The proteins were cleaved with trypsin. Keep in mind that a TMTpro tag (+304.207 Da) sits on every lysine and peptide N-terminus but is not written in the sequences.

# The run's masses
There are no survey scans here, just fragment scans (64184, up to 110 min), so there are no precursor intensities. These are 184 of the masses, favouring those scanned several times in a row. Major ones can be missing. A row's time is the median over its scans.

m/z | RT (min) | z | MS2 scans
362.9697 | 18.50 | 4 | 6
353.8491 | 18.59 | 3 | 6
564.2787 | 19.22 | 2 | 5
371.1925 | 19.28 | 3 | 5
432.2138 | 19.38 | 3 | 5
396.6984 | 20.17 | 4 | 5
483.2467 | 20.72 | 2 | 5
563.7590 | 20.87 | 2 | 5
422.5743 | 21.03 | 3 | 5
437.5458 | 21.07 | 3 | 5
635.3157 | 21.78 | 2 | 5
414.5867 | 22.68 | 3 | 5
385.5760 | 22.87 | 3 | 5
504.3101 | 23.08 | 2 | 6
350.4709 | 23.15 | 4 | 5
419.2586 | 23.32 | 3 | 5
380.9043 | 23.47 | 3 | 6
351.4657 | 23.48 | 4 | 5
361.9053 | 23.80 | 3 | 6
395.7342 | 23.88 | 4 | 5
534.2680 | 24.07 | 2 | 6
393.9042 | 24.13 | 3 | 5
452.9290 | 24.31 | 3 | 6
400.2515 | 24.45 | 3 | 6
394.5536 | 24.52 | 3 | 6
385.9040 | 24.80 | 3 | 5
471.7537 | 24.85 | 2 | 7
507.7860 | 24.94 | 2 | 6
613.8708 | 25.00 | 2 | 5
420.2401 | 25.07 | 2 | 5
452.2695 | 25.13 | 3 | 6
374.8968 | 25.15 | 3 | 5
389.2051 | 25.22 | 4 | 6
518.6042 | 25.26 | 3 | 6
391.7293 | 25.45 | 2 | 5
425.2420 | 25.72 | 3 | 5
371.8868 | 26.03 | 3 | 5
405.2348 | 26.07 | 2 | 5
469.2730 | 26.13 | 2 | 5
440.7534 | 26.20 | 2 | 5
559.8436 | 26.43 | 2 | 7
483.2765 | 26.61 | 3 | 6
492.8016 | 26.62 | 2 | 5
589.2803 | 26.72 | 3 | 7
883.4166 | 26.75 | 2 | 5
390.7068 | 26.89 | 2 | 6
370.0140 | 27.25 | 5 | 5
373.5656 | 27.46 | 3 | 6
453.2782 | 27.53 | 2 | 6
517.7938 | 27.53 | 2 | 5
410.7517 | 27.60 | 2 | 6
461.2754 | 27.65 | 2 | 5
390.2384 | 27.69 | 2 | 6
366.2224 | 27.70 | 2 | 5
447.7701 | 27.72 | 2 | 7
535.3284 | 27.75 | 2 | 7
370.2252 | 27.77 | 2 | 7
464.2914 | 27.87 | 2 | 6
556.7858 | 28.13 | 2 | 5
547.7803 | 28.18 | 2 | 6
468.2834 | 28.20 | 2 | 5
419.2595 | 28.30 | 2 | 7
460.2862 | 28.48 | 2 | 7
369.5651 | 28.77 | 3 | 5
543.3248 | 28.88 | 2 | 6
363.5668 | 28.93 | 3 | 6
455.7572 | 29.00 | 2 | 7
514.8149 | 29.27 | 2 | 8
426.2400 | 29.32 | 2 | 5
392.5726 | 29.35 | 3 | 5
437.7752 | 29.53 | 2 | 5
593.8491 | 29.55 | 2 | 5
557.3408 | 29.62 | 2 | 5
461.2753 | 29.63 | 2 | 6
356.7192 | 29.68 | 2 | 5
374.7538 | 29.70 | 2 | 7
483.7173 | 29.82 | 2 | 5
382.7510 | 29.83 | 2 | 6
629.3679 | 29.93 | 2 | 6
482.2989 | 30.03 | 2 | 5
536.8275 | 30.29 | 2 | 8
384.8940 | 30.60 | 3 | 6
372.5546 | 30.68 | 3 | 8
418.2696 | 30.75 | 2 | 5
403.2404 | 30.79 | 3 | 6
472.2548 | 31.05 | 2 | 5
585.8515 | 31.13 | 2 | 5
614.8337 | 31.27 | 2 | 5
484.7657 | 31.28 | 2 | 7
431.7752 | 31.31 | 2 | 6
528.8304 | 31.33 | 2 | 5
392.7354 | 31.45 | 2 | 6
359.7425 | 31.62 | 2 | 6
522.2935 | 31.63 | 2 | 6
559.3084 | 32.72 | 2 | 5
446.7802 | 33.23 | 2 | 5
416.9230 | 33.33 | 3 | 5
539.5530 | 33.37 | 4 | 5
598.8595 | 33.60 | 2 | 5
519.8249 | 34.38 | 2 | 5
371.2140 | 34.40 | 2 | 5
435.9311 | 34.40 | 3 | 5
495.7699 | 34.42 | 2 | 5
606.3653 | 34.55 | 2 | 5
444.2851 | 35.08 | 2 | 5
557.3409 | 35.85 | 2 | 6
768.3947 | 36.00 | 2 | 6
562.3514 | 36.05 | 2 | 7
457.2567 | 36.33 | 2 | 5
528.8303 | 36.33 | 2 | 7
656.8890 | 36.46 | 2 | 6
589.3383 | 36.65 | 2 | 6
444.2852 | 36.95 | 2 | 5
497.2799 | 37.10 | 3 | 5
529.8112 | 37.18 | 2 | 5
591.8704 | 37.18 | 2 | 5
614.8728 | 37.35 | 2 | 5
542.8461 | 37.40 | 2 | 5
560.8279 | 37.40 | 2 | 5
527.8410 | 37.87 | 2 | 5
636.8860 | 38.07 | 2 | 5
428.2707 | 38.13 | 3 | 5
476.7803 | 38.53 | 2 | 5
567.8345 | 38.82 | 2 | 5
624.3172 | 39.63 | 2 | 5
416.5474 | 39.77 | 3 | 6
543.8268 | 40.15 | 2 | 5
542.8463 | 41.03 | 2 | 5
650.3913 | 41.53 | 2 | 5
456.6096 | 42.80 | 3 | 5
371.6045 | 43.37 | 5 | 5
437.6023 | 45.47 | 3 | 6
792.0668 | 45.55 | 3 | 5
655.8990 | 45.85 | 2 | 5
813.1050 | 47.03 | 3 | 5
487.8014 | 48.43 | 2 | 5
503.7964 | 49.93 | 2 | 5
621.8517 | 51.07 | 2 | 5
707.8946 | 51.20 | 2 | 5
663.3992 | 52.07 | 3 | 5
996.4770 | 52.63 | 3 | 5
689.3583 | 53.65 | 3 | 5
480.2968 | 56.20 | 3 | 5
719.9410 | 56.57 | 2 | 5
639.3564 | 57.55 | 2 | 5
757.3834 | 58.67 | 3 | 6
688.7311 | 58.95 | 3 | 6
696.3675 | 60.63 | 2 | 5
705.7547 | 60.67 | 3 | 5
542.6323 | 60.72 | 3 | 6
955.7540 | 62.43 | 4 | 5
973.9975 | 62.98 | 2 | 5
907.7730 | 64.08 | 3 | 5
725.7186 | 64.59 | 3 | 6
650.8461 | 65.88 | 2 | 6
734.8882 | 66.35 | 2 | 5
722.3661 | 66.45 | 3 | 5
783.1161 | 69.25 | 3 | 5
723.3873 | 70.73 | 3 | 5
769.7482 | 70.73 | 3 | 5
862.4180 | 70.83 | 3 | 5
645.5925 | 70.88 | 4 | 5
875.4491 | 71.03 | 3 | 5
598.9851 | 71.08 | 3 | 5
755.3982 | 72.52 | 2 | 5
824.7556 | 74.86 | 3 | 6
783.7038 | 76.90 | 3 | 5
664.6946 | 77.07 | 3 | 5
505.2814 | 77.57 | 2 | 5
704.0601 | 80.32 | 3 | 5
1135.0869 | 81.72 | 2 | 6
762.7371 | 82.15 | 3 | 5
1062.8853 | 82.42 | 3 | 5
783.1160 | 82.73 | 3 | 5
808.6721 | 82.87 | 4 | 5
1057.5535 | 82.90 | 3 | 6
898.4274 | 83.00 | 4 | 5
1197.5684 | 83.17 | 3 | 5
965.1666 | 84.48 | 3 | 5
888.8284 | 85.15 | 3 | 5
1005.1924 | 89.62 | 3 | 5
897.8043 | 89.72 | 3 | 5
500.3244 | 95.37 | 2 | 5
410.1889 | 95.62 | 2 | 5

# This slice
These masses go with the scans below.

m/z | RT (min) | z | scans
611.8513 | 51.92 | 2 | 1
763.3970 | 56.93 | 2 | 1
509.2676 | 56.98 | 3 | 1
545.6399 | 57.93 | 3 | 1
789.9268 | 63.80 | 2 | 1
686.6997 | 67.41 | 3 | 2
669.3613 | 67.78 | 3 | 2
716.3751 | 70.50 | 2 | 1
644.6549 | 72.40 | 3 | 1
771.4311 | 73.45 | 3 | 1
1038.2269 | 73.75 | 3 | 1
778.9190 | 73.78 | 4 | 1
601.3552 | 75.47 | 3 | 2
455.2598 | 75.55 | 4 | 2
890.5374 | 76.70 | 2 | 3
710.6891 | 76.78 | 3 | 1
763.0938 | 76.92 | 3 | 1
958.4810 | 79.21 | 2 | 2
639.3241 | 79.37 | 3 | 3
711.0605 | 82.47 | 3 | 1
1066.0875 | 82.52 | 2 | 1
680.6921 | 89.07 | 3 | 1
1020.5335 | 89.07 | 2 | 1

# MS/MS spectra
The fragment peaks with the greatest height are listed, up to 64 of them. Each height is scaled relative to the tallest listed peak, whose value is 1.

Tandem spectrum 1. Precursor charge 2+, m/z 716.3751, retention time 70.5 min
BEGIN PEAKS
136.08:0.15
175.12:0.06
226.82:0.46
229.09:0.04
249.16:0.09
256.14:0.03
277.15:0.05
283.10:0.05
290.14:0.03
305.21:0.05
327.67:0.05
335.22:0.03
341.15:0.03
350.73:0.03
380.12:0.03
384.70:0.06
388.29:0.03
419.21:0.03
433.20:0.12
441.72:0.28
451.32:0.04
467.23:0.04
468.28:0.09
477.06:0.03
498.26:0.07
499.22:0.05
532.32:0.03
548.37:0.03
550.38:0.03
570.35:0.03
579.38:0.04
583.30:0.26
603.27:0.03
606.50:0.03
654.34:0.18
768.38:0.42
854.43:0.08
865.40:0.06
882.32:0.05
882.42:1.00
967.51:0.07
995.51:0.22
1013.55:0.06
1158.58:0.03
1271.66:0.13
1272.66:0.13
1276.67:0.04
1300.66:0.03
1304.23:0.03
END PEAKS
Identified fragments: b1 +Y at 468.28, b2 +D at 583.30, b3 +A at 654.34, b4 +N at 768.38, b5 +N at 882.42, b6 +I at 995.51, b7 +Y at 1158.58, b8 +L at 1271.66, b5-NH3 at 865.40, a5 at 854.43, a6 at 967.51, internal NN at 229.09, internal IY-CO at 249.16, internal IY at 277.15, Imm-Y at 136.08, cleaved tag at 305.21, b8 isotope at 1272.66
Leading candidate: YDANNIYLAA
Probability correct: 99%

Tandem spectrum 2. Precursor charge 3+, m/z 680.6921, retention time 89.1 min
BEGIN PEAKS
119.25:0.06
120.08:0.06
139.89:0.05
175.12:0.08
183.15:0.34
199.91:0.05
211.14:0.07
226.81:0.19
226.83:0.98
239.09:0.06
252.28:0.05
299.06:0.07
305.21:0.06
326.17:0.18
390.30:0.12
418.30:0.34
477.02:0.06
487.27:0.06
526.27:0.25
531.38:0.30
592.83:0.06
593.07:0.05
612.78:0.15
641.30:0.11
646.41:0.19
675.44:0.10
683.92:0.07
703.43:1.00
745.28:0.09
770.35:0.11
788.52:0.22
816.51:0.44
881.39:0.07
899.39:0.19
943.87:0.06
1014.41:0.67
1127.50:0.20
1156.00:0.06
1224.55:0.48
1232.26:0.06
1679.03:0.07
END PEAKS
Identified fragments: y1 +R at 175.12, y4 +FFG at 526.27, y5 +D at 641.30, y6 +E at 770.35, y7 +E at 899.39, y8 +D at 1014.41, y9 +I at 1127.50, y10 +P at 1224.55, y10 2+ at 612.78, b1 +L at 418.30, b2 +L at 531.38, b3 +N(deam) at 646.41, b4 +G at 703.43, b5 +I at 816.51, a1 at 390.30, a4 at 675.44, a5 at 788.52, internal IP-CO at 183.15, internal IP at 211.14, internal PID at 326.17, Imm-F at 120.08, cleaved tag at 305.21
Leading candidate: LLN(deam)GIPIDEEDFFGR
Probability correct: 99%

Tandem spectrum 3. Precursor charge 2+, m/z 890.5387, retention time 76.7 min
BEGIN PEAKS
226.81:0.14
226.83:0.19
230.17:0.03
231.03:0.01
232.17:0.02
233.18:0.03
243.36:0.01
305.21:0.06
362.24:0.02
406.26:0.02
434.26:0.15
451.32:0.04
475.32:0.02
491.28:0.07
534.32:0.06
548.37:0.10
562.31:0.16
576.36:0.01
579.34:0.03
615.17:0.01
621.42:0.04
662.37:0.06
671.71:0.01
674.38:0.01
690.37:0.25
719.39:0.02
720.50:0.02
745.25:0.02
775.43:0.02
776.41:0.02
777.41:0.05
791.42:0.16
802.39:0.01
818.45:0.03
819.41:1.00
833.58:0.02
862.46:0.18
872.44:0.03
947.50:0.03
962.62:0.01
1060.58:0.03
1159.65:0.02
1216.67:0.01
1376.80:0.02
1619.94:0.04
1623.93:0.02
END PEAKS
Identified fragments: y1 +K at 451.32, y3 +GI at 621.42, y4 +V at 720.50, y5 +I at 833.58, y6 +E at 962.62, y10 at 1376.80, b4 at 719.39, b5 +V at 818.45, b6 +E at 947.50, b7 +I at 1060.58, b8 +V at 1159.65, b9 +G at 1216.67, cleaved tag at 305.21
Leading candidate: VGEEVEIVGIK
Probability correct: 90%

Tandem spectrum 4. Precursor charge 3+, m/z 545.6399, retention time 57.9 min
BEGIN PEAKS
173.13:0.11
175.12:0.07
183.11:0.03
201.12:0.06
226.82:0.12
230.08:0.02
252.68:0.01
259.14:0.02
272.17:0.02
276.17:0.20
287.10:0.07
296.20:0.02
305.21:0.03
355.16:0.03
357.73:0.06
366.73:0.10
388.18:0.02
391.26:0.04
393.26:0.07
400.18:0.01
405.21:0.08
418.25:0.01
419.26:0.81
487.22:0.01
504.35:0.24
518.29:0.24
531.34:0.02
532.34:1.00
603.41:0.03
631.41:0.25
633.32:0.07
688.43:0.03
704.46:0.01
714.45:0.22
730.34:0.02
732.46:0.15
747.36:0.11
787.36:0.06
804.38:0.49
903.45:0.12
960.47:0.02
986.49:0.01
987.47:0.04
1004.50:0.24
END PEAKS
Identified fragments: y1 +R at 175.12, y2 +T at 276.17, y3 +E at 405.21, y4 +I at 518.29, y5 +D at 633.32, y6 +N at 747.36, y7 +G at 804.38, y8 +V at 903.45, y9 +T at 1004.50, b1 +N at 419.26, b2 +I at 532.34, b3 +V at 631.41, b4 +T at 732.46, y2-NH3 at 259.14, y3-NH3 at 388.18, y6-NH3 at 730.34, y7-NH3 at 787.36, y9-H2O at 986.49, y9-NH3 at 987.47, b4-H2O at 714.45, a1 at 391.26, a2 at 504.35, a3 at 603.41, a4 at 704.46, internal VT-CO at 173.13, internal VT-H2O at 183.11, internal VT at 201.12, internal ND at 230.08, internal GND at 287.10, internal GNDI at 400.18, cleaved tag at 305.21
Leading candidate: NIVTVGNDIETR
Probability correct: 99%

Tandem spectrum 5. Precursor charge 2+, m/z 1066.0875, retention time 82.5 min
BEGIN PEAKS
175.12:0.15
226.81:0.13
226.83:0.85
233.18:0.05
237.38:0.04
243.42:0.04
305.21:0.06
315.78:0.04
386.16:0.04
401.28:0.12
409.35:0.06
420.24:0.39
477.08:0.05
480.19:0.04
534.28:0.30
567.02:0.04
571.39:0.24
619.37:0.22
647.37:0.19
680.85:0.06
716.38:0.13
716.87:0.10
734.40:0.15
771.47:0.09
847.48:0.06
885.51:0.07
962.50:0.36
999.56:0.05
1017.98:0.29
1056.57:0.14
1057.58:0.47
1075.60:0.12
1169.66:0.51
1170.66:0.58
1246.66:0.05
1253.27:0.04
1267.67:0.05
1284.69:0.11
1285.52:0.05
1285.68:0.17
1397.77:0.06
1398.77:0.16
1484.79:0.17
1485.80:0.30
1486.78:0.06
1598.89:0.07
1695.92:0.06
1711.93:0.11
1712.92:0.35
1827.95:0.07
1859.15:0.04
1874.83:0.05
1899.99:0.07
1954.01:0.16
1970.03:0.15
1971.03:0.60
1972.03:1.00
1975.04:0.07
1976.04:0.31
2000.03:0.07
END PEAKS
Identified fragments: y1 +R at 175.12, y3 +IL at 401.28, y5 +AV at 571.39, y7 +AE at 771.47, y8 +N at 885.51, y9 +N at 999.56, y10 +G at 1056.57, y11 +L at 1169.66, y12 +D at 1284.69, y13 +L at 1397.77, y14 +S at 1484.79, y16 +NI at 1711.93, b1 +D at 420.24, b2 +N at 534.28, b3 +I at 647.37, b4 +S at 734.40, b5 +L at 847.48, b6 +D at 962.50, b7 +L at 1075.60, b9 +GN at 1246.66, y12-NH3 at 1267.67, b4-H2O at 716.38, a3 at 619.37, precursor-NH3 2+ at 1057.58, internal NAEA at 386.16, cleaved tag at 305.21, y11 isotope at 1170.66, y14 isotope at 1485.80
Leading candidate: DNISLDLGNNAEAVILR
Probability correct: 99%

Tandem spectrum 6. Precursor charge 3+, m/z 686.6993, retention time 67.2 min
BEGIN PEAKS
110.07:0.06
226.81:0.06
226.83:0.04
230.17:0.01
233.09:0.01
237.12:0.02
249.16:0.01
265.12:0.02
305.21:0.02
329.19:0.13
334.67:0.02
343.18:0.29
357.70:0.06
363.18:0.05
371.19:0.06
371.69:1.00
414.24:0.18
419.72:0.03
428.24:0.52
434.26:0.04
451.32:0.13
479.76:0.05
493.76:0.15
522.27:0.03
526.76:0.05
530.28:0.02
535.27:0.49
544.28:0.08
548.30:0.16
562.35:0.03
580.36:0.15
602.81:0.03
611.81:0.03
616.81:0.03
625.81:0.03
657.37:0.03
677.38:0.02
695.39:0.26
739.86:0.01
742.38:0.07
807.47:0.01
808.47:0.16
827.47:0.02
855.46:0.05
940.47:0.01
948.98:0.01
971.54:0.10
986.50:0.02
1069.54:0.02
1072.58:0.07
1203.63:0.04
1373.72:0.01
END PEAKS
Identified fragments: y1 +K at 451.32, y2 +E at 580.36, y3 +D at 695.39, y4 +L at 808.47, y5 +Y at 971.54, y6 +T at 1072.58, y7 +M at 1203.63, y9 +GL at 1373.72, b1 +E at 434.26, b2 +N at 548.30, b3 2+ +H at 343.18, b4 +G at 742.38, b4 2+ at 371.69, b5 +L at 855.46, b5 2+ at 428.24, b6 +M at 986.50, b6 2+ at 493.76, b7 2+ +T at 544.28, b8 2+ +Y at 625.81, b10 2+ +LD at 739.86, y2-H2O at 562.35, y3-H2O at 677.38, b3-NH3 2+ at 334.67, b4-NH3 2+ at 363.18, b5-NH3 2+ at 419.72, b7-H2O at 1069.54, b7-H2O 2+ at 535.27, b8-H2O 2+ at 616.81, a3 at 657.37, a5 at 827.47, internal MT at 233.09, internal TY-CO at 237.12, internal TY at 265.12, Imm-H at 110.07, cleaved tag at 305.21
Leading candidate: ENHGLMTYLDEK
Probability correct: 99%

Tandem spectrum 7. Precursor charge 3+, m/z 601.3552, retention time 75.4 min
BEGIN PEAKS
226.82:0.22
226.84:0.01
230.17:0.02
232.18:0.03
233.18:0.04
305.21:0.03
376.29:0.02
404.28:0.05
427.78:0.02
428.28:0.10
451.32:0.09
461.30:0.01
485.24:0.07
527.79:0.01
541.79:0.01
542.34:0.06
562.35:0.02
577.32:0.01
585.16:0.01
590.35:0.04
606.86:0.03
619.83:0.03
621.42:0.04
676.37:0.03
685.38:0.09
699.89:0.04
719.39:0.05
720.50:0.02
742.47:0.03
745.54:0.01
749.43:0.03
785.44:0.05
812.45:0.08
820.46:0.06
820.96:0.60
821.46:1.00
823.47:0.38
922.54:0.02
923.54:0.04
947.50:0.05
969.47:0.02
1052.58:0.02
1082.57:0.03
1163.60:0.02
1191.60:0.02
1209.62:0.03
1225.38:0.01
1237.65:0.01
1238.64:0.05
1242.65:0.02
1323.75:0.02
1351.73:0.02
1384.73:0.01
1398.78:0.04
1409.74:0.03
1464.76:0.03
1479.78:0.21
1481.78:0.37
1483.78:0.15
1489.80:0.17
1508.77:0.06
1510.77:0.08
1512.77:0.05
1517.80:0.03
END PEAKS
Identified fragments: y1 +K at 451.32, y3 +GI at 621.42, y4 +V at 720.50, y7 2+ +VE(na)I at 542.34, y8 2+ +E at 606.86, y10 +GE at 1398.78, y10 2+ at 699.89, b1 +V at 404.28, b2 +G at 461.30, b3 +E at 590.35, b4 +E at 719.39, b6 +VE(na) at 969.47, b7 +I at 1082.57, b9 +VG at 1238.64, b10 +I at 1351.73, y9-H2O at 1323.75, a1 at 376.29, a3 at 562.35, cleaved tag at 305.21
Leading candidate: VGEEVEIVGIK with a sodium ion in place of a proton (+21.982 Da); the site is not settled
Probability correct: 40%

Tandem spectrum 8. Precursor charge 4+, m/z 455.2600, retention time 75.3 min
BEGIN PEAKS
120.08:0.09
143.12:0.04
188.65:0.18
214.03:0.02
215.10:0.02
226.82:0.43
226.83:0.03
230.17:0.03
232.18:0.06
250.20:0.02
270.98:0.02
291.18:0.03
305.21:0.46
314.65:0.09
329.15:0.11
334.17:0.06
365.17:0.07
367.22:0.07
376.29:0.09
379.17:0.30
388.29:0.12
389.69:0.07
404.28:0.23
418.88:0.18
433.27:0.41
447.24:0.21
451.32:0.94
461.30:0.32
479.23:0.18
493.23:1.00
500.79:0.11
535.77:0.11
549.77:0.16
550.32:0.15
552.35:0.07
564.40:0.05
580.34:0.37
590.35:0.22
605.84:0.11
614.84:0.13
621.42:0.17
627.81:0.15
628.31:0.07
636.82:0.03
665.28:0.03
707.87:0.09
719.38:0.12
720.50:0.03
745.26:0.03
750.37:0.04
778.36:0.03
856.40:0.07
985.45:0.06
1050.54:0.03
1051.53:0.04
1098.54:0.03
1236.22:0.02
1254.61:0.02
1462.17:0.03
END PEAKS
Compared with scan 3, the neutral mass is about 37.95 Da heavier. The peaks in common include that scan's b4, y1, y3 and y4. Shifted by that mass: scan 3's b6 to 985.45, b7 to 1098.54, b9 to 1254.61.
Identified fragments: y1 +K at 451.32, y2 +I at 564.40, y3 +G at 621.42, y4 +V at 720.50, y6 2+ +E(ca)I at 500.79, y7 2+ +V at 550.32, y8 2+ +E at 614.84, y10 2+ +GE at 707.87, b1 +V at 404.28, b2 +G at 461.30, b3 +E at 590.35, b4 +E at 719.38, b6 +VE(ca) at 985.45, b7 +I at 1098.54, b9 +VG at 1254.61, y8-H2O 2+ at 605.84, a1 at 376.29, cleaved tag at 305.21
Leading candidate: VGEEVEIVGIK, carrying a calcium ion in place of two protons (+37.947 Da) at an undetermined site
Probability correct: 90%

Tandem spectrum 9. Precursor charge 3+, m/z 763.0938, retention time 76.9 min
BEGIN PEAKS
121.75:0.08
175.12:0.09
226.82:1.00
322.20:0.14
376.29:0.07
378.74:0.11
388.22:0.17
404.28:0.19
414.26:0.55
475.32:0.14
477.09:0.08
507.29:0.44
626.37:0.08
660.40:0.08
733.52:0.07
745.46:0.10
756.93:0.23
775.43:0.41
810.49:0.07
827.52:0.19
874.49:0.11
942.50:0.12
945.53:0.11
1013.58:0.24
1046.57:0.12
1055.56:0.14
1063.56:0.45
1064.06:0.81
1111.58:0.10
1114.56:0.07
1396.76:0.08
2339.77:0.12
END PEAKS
Identified fragments: y1 +R at 175.12, y5 2+ at 322.20, y6 2+ +L at 378.74, y7 +A at 827.52, y7 2+ at 414.26, y9 +AD at 1013.58, y9 2+ at 507.29, y14 2+ at 756.93, y18 2+ at 942.50, b1 +V at 404.28, b2 +A at 475.32, b4 +GQ at 660.40, b5 +D at 775.43, b6 +V at 874.49, b7 +A at 945.53, b8 +T at 1046.57, y5-NH3 at 626.37, y7-NH3 at 810.49, y10-NH3 at 1111.58, y13-NH3 at 1396.76, a1 at 376.29
Leading candidate: VAGQDVATLDADALAQLRR
Probability correct: 99%

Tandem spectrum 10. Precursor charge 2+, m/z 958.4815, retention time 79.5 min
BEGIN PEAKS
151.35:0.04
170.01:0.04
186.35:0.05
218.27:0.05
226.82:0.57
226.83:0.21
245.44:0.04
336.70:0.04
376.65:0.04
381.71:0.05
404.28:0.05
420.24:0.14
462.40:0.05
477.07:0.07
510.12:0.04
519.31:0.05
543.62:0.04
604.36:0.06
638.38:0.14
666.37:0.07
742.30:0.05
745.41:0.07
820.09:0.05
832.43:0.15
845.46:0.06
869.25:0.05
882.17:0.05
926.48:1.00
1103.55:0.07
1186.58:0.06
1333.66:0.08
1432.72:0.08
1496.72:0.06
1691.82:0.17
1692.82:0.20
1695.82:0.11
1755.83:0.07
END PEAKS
Identified fragments: y7 at 832.43, y10 +GVD at 1103.55, y13 +VFM(ox) at 1496.72, b1 +D at 420.24, b2 +V at 519.31, b3 +F at 666.37, y11-CH4SO at 1186.58, y12-CH4SO at 1333.66, y13-CH4SO at 1432.72, a3 at 638.38, precursor-CH4SO 2+ at 926.48
Leading candidate: DVFM(ox)GVDELQVGMR
Probability correct: 90%

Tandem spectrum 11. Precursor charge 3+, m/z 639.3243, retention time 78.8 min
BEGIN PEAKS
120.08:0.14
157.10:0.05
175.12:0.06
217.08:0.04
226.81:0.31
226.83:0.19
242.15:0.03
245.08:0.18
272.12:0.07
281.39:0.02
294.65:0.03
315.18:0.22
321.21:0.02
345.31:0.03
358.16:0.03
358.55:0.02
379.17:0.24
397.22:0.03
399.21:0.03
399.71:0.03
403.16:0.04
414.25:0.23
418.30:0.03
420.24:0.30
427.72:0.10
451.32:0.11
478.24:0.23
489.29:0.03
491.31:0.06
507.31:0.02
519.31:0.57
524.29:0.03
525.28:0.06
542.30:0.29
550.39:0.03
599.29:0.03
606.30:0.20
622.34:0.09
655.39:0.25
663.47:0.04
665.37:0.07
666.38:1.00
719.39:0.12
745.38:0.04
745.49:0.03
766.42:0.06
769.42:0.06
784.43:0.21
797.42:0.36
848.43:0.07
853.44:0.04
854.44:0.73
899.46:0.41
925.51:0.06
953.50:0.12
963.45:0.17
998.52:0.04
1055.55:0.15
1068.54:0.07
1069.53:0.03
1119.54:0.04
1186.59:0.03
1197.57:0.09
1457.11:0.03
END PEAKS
Same neutral mass as scan 10, at another charge. A modification may sit on another residue here, which would move the fragments between the two sites. The peaks in common include scan 10's b1, b2 and b3.
Identified fragments: y1 +R at 175.12, y3 +GM(ox) at 379.17, y4 +V at 478.24, y5 +Q at 606.30, y6 +L at 719.39, y7 +E at 848.43, y8 +D at 963.45, y10 +GV at 1119.54, b1 +D at 420.24, b2 +V at 519.31, b3 +F at 666.38, b4 +M at 797.42, b5 +G at 854.44, b6 +V at 953.50, b7 +D at 1068.54, b8 +E at 1197.57, y3-CH4SO at 315.18, y4-CH4SO at 414.25, y5-CH4SO at 542.30, y6-CH4SO at 655.39, y7-CH4SO at 784.43, y8-CH4SO at 899.46, y9-CH4SO at 998.52, y10-CH4SO at 1055.55, y11-CH4SO at 1186.59, a2 at 491.31, a4 at 769.42, a6 at 925.51, internal GV at 157.10, internal DE-CO at 217.08, internal LQ at 242.15, internal DE at 245.08, internal GVD at 272.12, internal DEL at 358.16, internal MGVD at 403.16, Imm-F at 120.08
Leading candidate: DVFMGVDELQVGM(ox)R
Probability correct: 99%

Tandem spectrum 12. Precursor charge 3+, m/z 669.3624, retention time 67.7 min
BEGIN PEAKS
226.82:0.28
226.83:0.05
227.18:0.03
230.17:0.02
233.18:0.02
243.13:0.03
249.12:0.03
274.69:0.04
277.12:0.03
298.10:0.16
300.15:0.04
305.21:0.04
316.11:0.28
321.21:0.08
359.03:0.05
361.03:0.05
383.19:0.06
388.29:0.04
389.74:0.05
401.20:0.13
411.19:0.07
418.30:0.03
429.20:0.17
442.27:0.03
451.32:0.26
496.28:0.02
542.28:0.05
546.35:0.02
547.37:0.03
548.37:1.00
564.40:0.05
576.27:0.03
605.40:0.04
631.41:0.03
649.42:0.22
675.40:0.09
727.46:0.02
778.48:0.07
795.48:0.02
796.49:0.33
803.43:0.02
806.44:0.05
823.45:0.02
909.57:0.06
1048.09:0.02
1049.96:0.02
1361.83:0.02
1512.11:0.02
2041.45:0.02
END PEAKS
Identified fragments: y1 +K at 451.32, y2 +L at 564.40, y3 +Y at 727.46, b1 +L at 418.30, b2 +Q at 546.35, b3 +E at 675.40, b4 +M at 806.44, y2-NH3 at 547.37, cleaved tag at 305.21
Leading candidate: LQEMQSEEYLK
Probability correct: 90%

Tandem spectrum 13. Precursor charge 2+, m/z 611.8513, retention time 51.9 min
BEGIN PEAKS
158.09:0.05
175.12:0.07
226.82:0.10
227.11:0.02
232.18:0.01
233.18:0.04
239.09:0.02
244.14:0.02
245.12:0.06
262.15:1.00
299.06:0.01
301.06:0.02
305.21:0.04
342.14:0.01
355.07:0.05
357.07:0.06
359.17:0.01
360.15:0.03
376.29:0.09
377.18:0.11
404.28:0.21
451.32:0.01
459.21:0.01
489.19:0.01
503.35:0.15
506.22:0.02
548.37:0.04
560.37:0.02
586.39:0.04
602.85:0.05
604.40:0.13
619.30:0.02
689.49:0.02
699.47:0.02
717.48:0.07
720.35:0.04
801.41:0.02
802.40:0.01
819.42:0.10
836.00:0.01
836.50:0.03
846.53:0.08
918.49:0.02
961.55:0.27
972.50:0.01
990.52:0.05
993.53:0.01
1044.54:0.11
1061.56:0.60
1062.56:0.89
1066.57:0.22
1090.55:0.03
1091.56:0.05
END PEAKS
Identified fragments: y1 +R at 175.12, y2 +S at 262.15, y3 +D at 377.18, y4 +E at 506.22, y5 +L at 619.30, y6 +T at 720.35, y7 +V at 819.42, b1 +V at 404.28, b2 +V at 503.35, b3 +T at 604.40, b4 +L at 717.48, b5 +E at 846.53, b6 +D at 961.55, y1-NH3 at 158.09, y2-H2O at 244.14, y2-NH3 at 245.12, y3-H2O at 359.17, y3-NH3 at 360.15, y4-NH3 at 489.19, y7-H2O at 801.41, y7-NH3 at 802.40, b3-H2O at 586.39, b4-H2O at 699.47, a1 at 376.29, a4 at 689.49, precursor-H2O 2+ at 602.85, internal TLED at 459.21, cleaved tag at 305.21
Leading candidate: VVTLEDSR
Probability correct: 99%

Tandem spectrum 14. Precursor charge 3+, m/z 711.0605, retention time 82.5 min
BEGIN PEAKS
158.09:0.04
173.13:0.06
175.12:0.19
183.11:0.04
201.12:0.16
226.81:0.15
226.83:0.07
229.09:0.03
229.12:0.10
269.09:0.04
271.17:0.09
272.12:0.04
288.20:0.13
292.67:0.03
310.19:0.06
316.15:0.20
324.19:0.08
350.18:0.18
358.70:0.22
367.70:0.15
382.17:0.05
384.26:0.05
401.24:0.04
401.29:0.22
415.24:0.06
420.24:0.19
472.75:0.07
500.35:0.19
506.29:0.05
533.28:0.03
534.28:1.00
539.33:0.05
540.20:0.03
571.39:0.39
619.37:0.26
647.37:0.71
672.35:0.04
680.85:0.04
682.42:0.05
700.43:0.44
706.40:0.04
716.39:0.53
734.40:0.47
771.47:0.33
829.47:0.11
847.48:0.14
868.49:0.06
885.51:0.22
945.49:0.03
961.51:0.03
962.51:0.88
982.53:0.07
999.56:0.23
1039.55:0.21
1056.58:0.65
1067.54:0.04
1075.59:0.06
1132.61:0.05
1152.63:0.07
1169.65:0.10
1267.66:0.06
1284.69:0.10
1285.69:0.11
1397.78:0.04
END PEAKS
Same neutral mass as scan 5, in a different charge state and at about the same time. Shared peaks include that scan's y5, y7, y8, y9, y10, y11, y12 and y13.
Identified fragments: y1 +R at 175.12, y2 +L at 288.20, y3 +I at 401.29, y4 +V at 500.35, y5 +A at 571.39, y6 +E at 700.43, y7 +A at 771.47, y8 +N at 885.51, y9 +N at 999.56, y10 +G at 1056.58, y11 +L at 1169.65, y12 +D at 1284.69, y13 +L at 1397.78, b1 +D at 420.24, b2 +N at 534.28, b3 +I at 647.37, b4 +S at 734.40, b5 +L at 847.48, b6 +D at 962.51, b7 +L at 1075.59, b8 +G at 1132.61, y1-NH3 at 158.09, y2-NH3 at 271.17, y3-NH3 at 384.26, y6-H2O at 682.42, y8-NH3 at 868.49, y9-NH3 at 982.53, y10-NH3 at 1039.55, y11-NH3 at 1152.63, y12-NH3 at 1267.66, b4-H2O at 716.39, b5-H2O at 829.47, b6-NH3 at 945.49, a2 at 506.29, a3 at 619.37, a4 at 706.40, internal IS-CO at 173.13, internal IS-H2O at 183.11, internal IS at 201.12, internal NN at 229.09, internal LD at 229.12, internal AEA at 272.12, internal SLD at 316.15, y12 isotope at 1285.69
Leading candidate: DNISLDLGNNAEAVILR
Probability correct: 99%

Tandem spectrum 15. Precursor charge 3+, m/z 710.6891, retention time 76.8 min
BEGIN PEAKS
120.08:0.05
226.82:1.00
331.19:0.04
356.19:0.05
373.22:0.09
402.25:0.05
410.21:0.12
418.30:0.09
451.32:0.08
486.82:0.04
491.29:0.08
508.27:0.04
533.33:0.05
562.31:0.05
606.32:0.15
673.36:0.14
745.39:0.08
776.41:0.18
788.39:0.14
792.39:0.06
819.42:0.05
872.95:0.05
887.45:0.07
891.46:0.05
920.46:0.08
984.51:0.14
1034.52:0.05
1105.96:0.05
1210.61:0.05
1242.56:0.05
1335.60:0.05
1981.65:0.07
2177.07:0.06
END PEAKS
Identified fragments: y6 at 673.36, y7 +N(deam) at 788.39, y8 +V at 887.45, y9 +P at 984.51, y11 +PE at 1210.61, b1 +W at 491.29, b2 +D at 606.32, b3 +W at 792.39, b4 +Q at 920.46
Leading candidate: WDWQPEPVN(deam)EALNAR
Probability correct: 99%

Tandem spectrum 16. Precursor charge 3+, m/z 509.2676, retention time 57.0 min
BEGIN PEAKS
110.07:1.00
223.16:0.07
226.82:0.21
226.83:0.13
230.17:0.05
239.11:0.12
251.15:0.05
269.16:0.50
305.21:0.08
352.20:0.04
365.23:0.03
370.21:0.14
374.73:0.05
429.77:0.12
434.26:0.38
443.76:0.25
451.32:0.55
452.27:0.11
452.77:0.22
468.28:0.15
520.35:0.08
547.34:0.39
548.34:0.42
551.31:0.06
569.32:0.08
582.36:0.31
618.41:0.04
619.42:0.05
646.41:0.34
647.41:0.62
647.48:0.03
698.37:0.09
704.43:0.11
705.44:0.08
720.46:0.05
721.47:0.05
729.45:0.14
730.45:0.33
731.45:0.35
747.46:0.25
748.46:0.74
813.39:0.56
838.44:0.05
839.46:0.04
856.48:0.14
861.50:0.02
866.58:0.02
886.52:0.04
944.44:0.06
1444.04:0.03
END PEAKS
Identified fragments: y1 +K at 451.32, y2 +M at 582.36, b1 +Y at 468.28, b2 +T at 569.32, b3 +E at 698.37, b4 +D at 813.39, b5 +M at 944.44, b2-H2O at 551.31, cleaved tag at 305.21
Leading candidate: YTEDMMK
Probability correct: 99%

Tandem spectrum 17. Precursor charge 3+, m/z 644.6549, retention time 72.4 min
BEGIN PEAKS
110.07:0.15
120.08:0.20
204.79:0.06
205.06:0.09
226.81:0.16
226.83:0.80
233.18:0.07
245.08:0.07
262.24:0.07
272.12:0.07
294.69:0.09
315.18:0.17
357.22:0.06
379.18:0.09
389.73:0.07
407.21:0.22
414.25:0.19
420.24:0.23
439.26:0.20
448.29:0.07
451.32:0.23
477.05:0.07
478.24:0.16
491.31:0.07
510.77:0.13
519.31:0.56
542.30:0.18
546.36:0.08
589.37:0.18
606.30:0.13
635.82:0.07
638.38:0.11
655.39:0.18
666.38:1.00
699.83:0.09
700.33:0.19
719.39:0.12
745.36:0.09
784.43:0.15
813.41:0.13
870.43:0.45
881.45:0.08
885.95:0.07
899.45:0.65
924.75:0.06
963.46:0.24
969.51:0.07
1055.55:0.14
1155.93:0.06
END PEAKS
Compared with scan 11, this peptide measures about 15.99 Da heavier. Shared peaks include that scan's b1, b2, b3, y3, y4, y5, y6 and y8. Shifted by that mass: scan 11's b4 to 813.41, b5 to 870.43, b6 to 969.51.
Identified fragments: y3 +GM(ox)R at 379.18, y4 +V at 478.24, y5 +Q at 606.30, y6 +L at 719.39, y8 +DE at 963.46, b1 +D at 420.24, b2 +V at 519.31, b3 +F at 666.38, b4 +M(ox) at 813.41, b5 +G at 870.43, b6 +V at 969.51, y3-CH4SO at 315.18, y4-CH4SO at 414.25, y5-CH4SO at 542.30, y6-CH4SO at 655.39, y7-CH4SO at 784.43, y8-CH4SO at 899.45, y10-CH4SO at 1055.55, a2 at 491.31, a3 at 638.38, internal M(ox)G at 205.06, internal DE at 245.08, internal GVD at 272.12, Imm-F at 120.08
Leading candidate: DVFM(ox)GVDELQVGM(ox)R
Probability correct: 99%

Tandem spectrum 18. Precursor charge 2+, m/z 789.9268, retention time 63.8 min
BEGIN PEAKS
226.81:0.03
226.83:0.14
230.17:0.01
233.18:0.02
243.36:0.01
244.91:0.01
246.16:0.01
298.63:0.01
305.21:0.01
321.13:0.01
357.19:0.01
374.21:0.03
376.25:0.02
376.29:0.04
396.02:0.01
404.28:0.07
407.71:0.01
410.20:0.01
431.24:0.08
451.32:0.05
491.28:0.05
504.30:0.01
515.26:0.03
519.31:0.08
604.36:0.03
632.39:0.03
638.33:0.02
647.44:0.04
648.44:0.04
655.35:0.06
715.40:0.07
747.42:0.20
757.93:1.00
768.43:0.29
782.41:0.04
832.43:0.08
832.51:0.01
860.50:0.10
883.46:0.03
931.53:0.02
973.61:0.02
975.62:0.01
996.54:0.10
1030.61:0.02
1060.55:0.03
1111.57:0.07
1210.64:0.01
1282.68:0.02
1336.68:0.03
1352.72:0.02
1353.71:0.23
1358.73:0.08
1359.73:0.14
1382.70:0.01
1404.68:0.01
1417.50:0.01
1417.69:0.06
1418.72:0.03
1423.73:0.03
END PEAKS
Identified fragments: y2 +AR at 246.16, y3 +Q at 374.21, y7 at 832.43, y9 +LD at 1060.55, b1 +V at 404.28, b2 +D at 519.31, b3 +L at 632.39, b4 +D at 747.42, b5 +L at 860.50, y3-NH3 at 357.19, y6-CH4SO at 655.35, y7-CH4SO at 768.43, y7-H2O 2+ at 407.71, y8-CH4SO at 883.46, y9-CH4SO at 996.54, y10-CH4SO at 1111.57, a1 at 376.29, a5 at 832.51, precursor-CH4SO 2+ at 757.93, cleaved tag at 305.21
Leading candidate: VDLDLPTM(ox)QAR
Probability correct: 99%

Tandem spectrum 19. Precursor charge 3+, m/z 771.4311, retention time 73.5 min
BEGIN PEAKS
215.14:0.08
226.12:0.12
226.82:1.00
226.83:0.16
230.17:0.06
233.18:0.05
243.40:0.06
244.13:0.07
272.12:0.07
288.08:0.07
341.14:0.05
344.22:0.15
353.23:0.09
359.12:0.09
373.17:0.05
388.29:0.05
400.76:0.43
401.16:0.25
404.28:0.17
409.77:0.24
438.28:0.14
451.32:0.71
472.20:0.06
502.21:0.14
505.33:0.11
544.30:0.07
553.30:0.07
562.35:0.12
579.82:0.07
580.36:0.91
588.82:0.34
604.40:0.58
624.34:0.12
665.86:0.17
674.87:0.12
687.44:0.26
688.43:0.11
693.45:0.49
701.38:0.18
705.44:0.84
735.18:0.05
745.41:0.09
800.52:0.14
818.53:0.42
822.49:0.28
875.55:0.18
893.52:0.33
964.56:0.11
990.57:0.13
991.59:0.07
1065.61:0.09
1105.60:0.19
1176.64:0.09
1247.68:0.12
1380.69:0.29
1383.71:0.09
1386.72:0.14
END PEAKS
Identified fragments: y1 +K at 451.32, y2 +E at 580.36, y3 +I at 693.45, y4 +E at 822.49, y5 +A at 893.52, y6 +A at 964.56, y7 +T at 1065.61, b1 +V at 404.28, b2 +T at 505.33, b3 +V at 604.40, b4 +T at 705.44, b5 +I at 818.53, b6 +G at 875.55, b7 +D at 990.57, b8 +D at 1105.60, b9 +A at 1176.64, b10 +A at 1247.68, y2-H2O at 562.35, b4-H2O at 687.44, b5-H2O at 800.52, internal TI at 215.14, internal AAT-H2O at 226.12, internal AAT at 244.13, internal AAE at 272.12, internal GDD at 288.08, internal GDDA at 359.12, internal TAAE at 373.17, internal IGDD at 401.16
Leading candidate: VTVTIGDDAATAAEIEK
Probability correct: 99%

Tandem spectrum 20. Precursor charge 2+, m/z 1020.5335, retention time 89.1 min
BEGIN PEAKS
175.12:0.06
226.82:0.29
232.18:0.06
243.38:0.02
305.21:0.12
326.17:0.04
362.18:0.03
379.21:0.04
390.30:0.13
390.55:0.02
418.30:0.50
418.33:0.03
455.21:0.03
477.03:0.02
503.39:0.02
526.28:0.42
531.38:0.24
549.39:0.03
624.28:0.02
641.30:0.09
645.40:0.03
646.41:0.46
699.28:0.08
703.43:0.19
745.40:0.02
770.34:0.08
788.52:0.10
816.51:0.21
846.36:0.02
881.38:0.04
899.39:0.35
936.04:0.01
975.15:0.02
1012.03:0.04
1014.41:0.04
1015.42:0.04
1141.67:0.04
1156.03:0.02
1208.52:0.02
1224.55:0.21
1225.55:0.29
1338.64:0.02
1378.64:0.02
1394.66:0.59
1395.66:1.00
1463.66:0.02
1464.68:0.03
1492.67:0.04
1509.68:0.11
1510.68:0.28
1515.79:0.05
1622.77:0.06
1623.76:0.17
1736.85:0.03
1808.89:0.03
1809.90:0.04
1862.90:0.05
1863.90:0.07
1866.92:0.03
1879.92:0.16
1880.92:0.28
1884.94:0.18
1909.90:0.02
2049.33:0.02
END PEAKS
Same neutral mass as scan 2, in a different charge state and at about the same time. Shared peaks include scan 2's b5, y1, y4, y5, y6, y7, y8 and y10.
Identified fragments: y1 +R at 175.12, y3 +FG at 379.21, y4 +F at 526.28, y5 +D at 641.30, y6 +E at 770.34, y7 +E at 899.39, y8 +D at 1014.41, y10 +PI at 1224.55, y12 +GI at 1394.66, y13 +N(deam) at 1509.68, y14 +L at 1622.77, b1 +L at 418.30, b2 +L at 531.38, b3 +N(deam) at 646.41, b4 +G at 703.43, b5 +I at 816.51, b8 +PID at 1141.67, y3-NH3 at 362.18, y5-NH3 at 624.28, y7-H2O at 881.38, a1 at 390.30, a2 at 503.39, a5 at 788.52, precursor-NH3 2+ at 1012.03, internal PID at 326.17, internal PIDE at 455.21, internal PIDEED at 699.28, cleaved tag at 305.21, y8 isotope at 1015.42, y10 isotope at 1225.55, y12 isotope at 1395.66
Leading candidate: LLN(deam)GIPIDEEDFFGR
Probability correct: 99%

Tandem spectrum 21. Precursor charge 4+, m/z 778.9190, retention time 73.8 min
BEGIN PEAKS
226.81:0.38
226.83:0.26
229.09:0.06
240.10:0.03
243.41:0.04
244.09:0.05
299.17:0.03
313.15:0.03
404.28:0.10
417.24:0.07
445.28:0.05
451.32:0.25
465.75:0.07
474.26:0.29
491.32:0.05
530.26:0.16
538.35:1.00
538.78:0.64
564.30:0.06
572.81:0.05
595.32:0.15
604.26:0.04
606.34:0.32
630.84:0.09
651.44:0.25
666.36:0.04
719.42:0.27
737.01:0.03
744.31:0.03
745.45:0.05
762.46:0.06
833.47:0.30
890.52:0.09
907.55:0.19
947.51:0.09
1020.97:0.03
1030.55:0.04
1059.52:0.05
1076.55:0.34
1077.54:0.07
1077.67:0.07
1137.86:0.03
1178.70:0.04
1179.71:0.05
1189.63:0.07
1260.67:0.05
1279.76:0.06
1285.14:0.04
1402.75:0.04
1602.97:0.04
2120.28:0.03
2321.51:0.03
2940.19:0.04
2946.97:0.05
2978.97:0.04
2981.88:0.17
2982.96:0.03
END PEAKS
Identified fragments: y1 +K at 451.32, y2 +S at 538.35, y3 +I at 651.44, y5 +QQ at 907.55, y7 +GI at 1077.67, y8 +T at 1178.70, y9 +T at 1279.76, b1 +V at 404.28, b2 +S at 491.32, b3 +D at 606.34, b4 +L at 719.42, b5 +N at 833.47, b6 +N at 947.51, b7 +E at 1076.55, b8 +I at 1189.63, b9 +A at 1260.67, b11 +AA at 1402.75, y4-NH3 at 762.46, y5-NH3 at 890.52, y5-H2O 2+ at 445.28, b7-NH3 at 1059.52, internal NN at 229.09, internal NE at 244.09, internal GIQ at 299.17, y8 isotope at 1179.71
Leading candidate: VSDLNNEIAAASSEQTTGIQQISK
Probability correct: 99%

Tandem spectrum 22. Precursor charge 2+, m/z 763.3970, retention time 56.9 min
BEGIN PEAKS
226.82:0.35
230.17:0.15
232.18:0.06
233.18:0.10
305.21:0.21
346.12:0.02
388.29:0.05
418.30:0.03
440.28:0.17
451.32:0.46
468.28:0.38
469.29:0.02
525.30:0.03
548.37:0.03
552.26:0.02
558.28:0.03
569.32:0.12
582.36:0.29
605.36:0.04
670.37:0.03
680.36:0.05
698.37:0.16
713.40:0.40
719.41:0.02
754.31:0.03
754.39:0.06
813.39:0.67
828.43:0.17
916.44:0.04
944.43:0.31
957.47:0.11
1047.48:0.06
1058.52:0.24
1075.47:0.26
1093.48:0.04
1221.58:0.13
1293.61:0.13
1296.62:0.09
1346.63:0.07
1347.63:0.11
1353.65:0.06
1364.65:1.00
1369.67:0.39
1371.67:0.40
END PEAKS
The same neutral mass as scan 16, at another charge and at about the same time. The peaks in common include scan 16's b1, b2, b3, b4, b5, y1 and y2.
Identified fragments: y1 +K at 451.32, y2 +M at 582.36, y3 +M at 713.40, y4 +D at 828.43, y5 +E at 957.47, y6 +T at 1058.52, b1 +Y at 468.28, b2 +T at 569.32, b3 +E at 698.37, b4 +D at 813.39, b5 +M at 944.43, b6 +M at 1075.47, b3-H2O at 680.36, a1 at 440.28, a3 at 670.37, a5 at 916.44, a6 at 1047.48, precursor-H2O 2+ at 754.39, internal TED at 346.12, cleaved tag at 305.21
Leading candidate: YTEDMMK
Probability correct: 99%

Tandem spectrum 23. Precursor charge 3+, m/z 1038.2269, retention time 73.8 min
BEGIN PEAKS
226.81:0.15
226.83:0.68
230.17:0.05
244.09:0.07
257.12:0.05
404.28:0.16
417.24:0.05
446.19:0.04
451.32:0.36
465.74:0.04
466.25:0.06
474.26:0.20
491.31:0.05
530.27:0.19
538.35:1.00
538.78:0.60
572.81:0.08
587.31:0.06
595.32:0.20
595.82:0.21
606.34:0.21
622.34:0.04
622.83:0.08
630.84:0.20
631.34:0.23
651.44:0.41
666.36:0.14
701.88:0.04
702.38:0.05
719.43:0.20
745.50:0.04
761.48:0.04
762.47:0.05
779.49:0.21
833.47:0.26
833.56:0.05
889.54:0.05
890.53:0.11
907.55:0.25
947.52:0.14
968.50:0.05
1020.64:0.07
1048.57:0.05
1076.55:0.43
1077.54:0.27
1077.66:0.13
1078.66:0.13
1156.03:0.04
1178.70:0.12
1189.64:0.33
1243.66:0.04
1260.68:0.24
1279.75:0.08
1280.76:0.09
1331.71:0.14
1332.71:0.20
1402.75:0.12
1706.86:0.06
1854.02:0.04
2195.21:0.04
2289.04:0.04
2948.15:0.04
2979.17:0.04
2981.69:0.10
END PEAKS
The same neutral mass as scan 21, in a different charge state and at about the same time. Recurring here: scan 21's b11, y1, y2, y3, y5, y7, y8 and y9.
Identified fragments: y1 +K at 451.32, y2 +S at 538.35, y3 +I at 651.44, y4 +Q at 779.49, y5 +Q at 907.55, y6 +I at 1020.64, y7 +G at 1077.66, y8 +T at 1178.70, y9 +T at 1279.75, b1 +V at 404.28, b2 +S at 491.31, b3 +D at 606.34, b4 +L at 719.43, b5 +N at 833.47, b6 +N at 947.52, b7 +E at 1076.55, b8 +I at 1189.64, b9 +A at 1260.68, b10 +A at 1331.71, b11 +A at 1402.75, y4-H2O at 761.48, y4-NH3 at 762.47, y5-H2O at 889.54, y5-NH3 at 890.53, internal NE at 244.09, internal QQ at 257.12, internal SEQT at 446.19, y7 isotope at 1078.66, y9 isotope at 1280.76, b10 isotope at 1332.71
Leading candidate: VSDLNNEIAAASSEQTTGIQQISK
Probability correct: 99%

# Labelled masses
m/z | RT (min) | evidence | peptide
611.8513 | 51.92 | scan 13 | VVTLEDSR
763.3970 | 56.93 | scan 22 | YTEDMMK
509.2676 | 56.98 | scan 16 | YTEDMMK
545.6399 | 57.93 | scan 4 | NIVTVGNDIETR
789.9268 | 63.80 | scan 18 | VDLDLPTM(ox)QAR
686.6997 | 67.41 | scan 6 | ENHGLMTYLDEK
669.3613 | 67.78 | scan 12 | LQEMQSEEYLK
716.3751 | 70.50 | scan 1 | YDANNIYLAA
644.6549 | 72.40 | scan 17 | DVFM(ox)GVDELQVGM(ox)R
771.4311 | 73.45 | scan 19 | VTVTIGDDAATAAEIEK
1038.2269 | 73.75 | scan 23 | VSDLNNEIAAASSEQTTGIQQISK
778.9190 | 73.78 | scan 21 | VSDLNNEIAAASSEQTTGIQQISK
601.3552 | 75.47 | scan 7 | VGEEVEIVGIK, carrying a sodium ion in place of a proton (+21.982 Da) at an undetermined site (only a guess)
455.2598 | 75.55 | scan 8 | VGEEVEIVGIK, carrying a calcium ion in place of two protons (+37.947 Da) at an undetermined site
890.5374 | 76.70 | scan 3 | VGEEVEIVGIK
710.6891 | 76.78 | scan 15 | WDWQPEPVN(deam)EALNAR
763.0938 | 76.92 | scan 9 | VAGQDVATLDADALAQLRR
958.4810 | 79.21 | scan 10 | DVFM(ox)GVDELQVGMR
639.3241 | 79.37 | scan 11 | DVFMGVDELQVGM(ox)R
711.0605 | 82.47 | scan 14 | DNISLDLGNNAEAVILR
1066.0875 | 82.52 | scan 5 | DNISLDLGNNAEAVILR
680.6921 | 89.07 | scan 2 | LLN(deam)GIPIDEEDFFGR
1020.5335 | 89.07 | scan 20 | LLN(deam)GIPIDEEDFFGR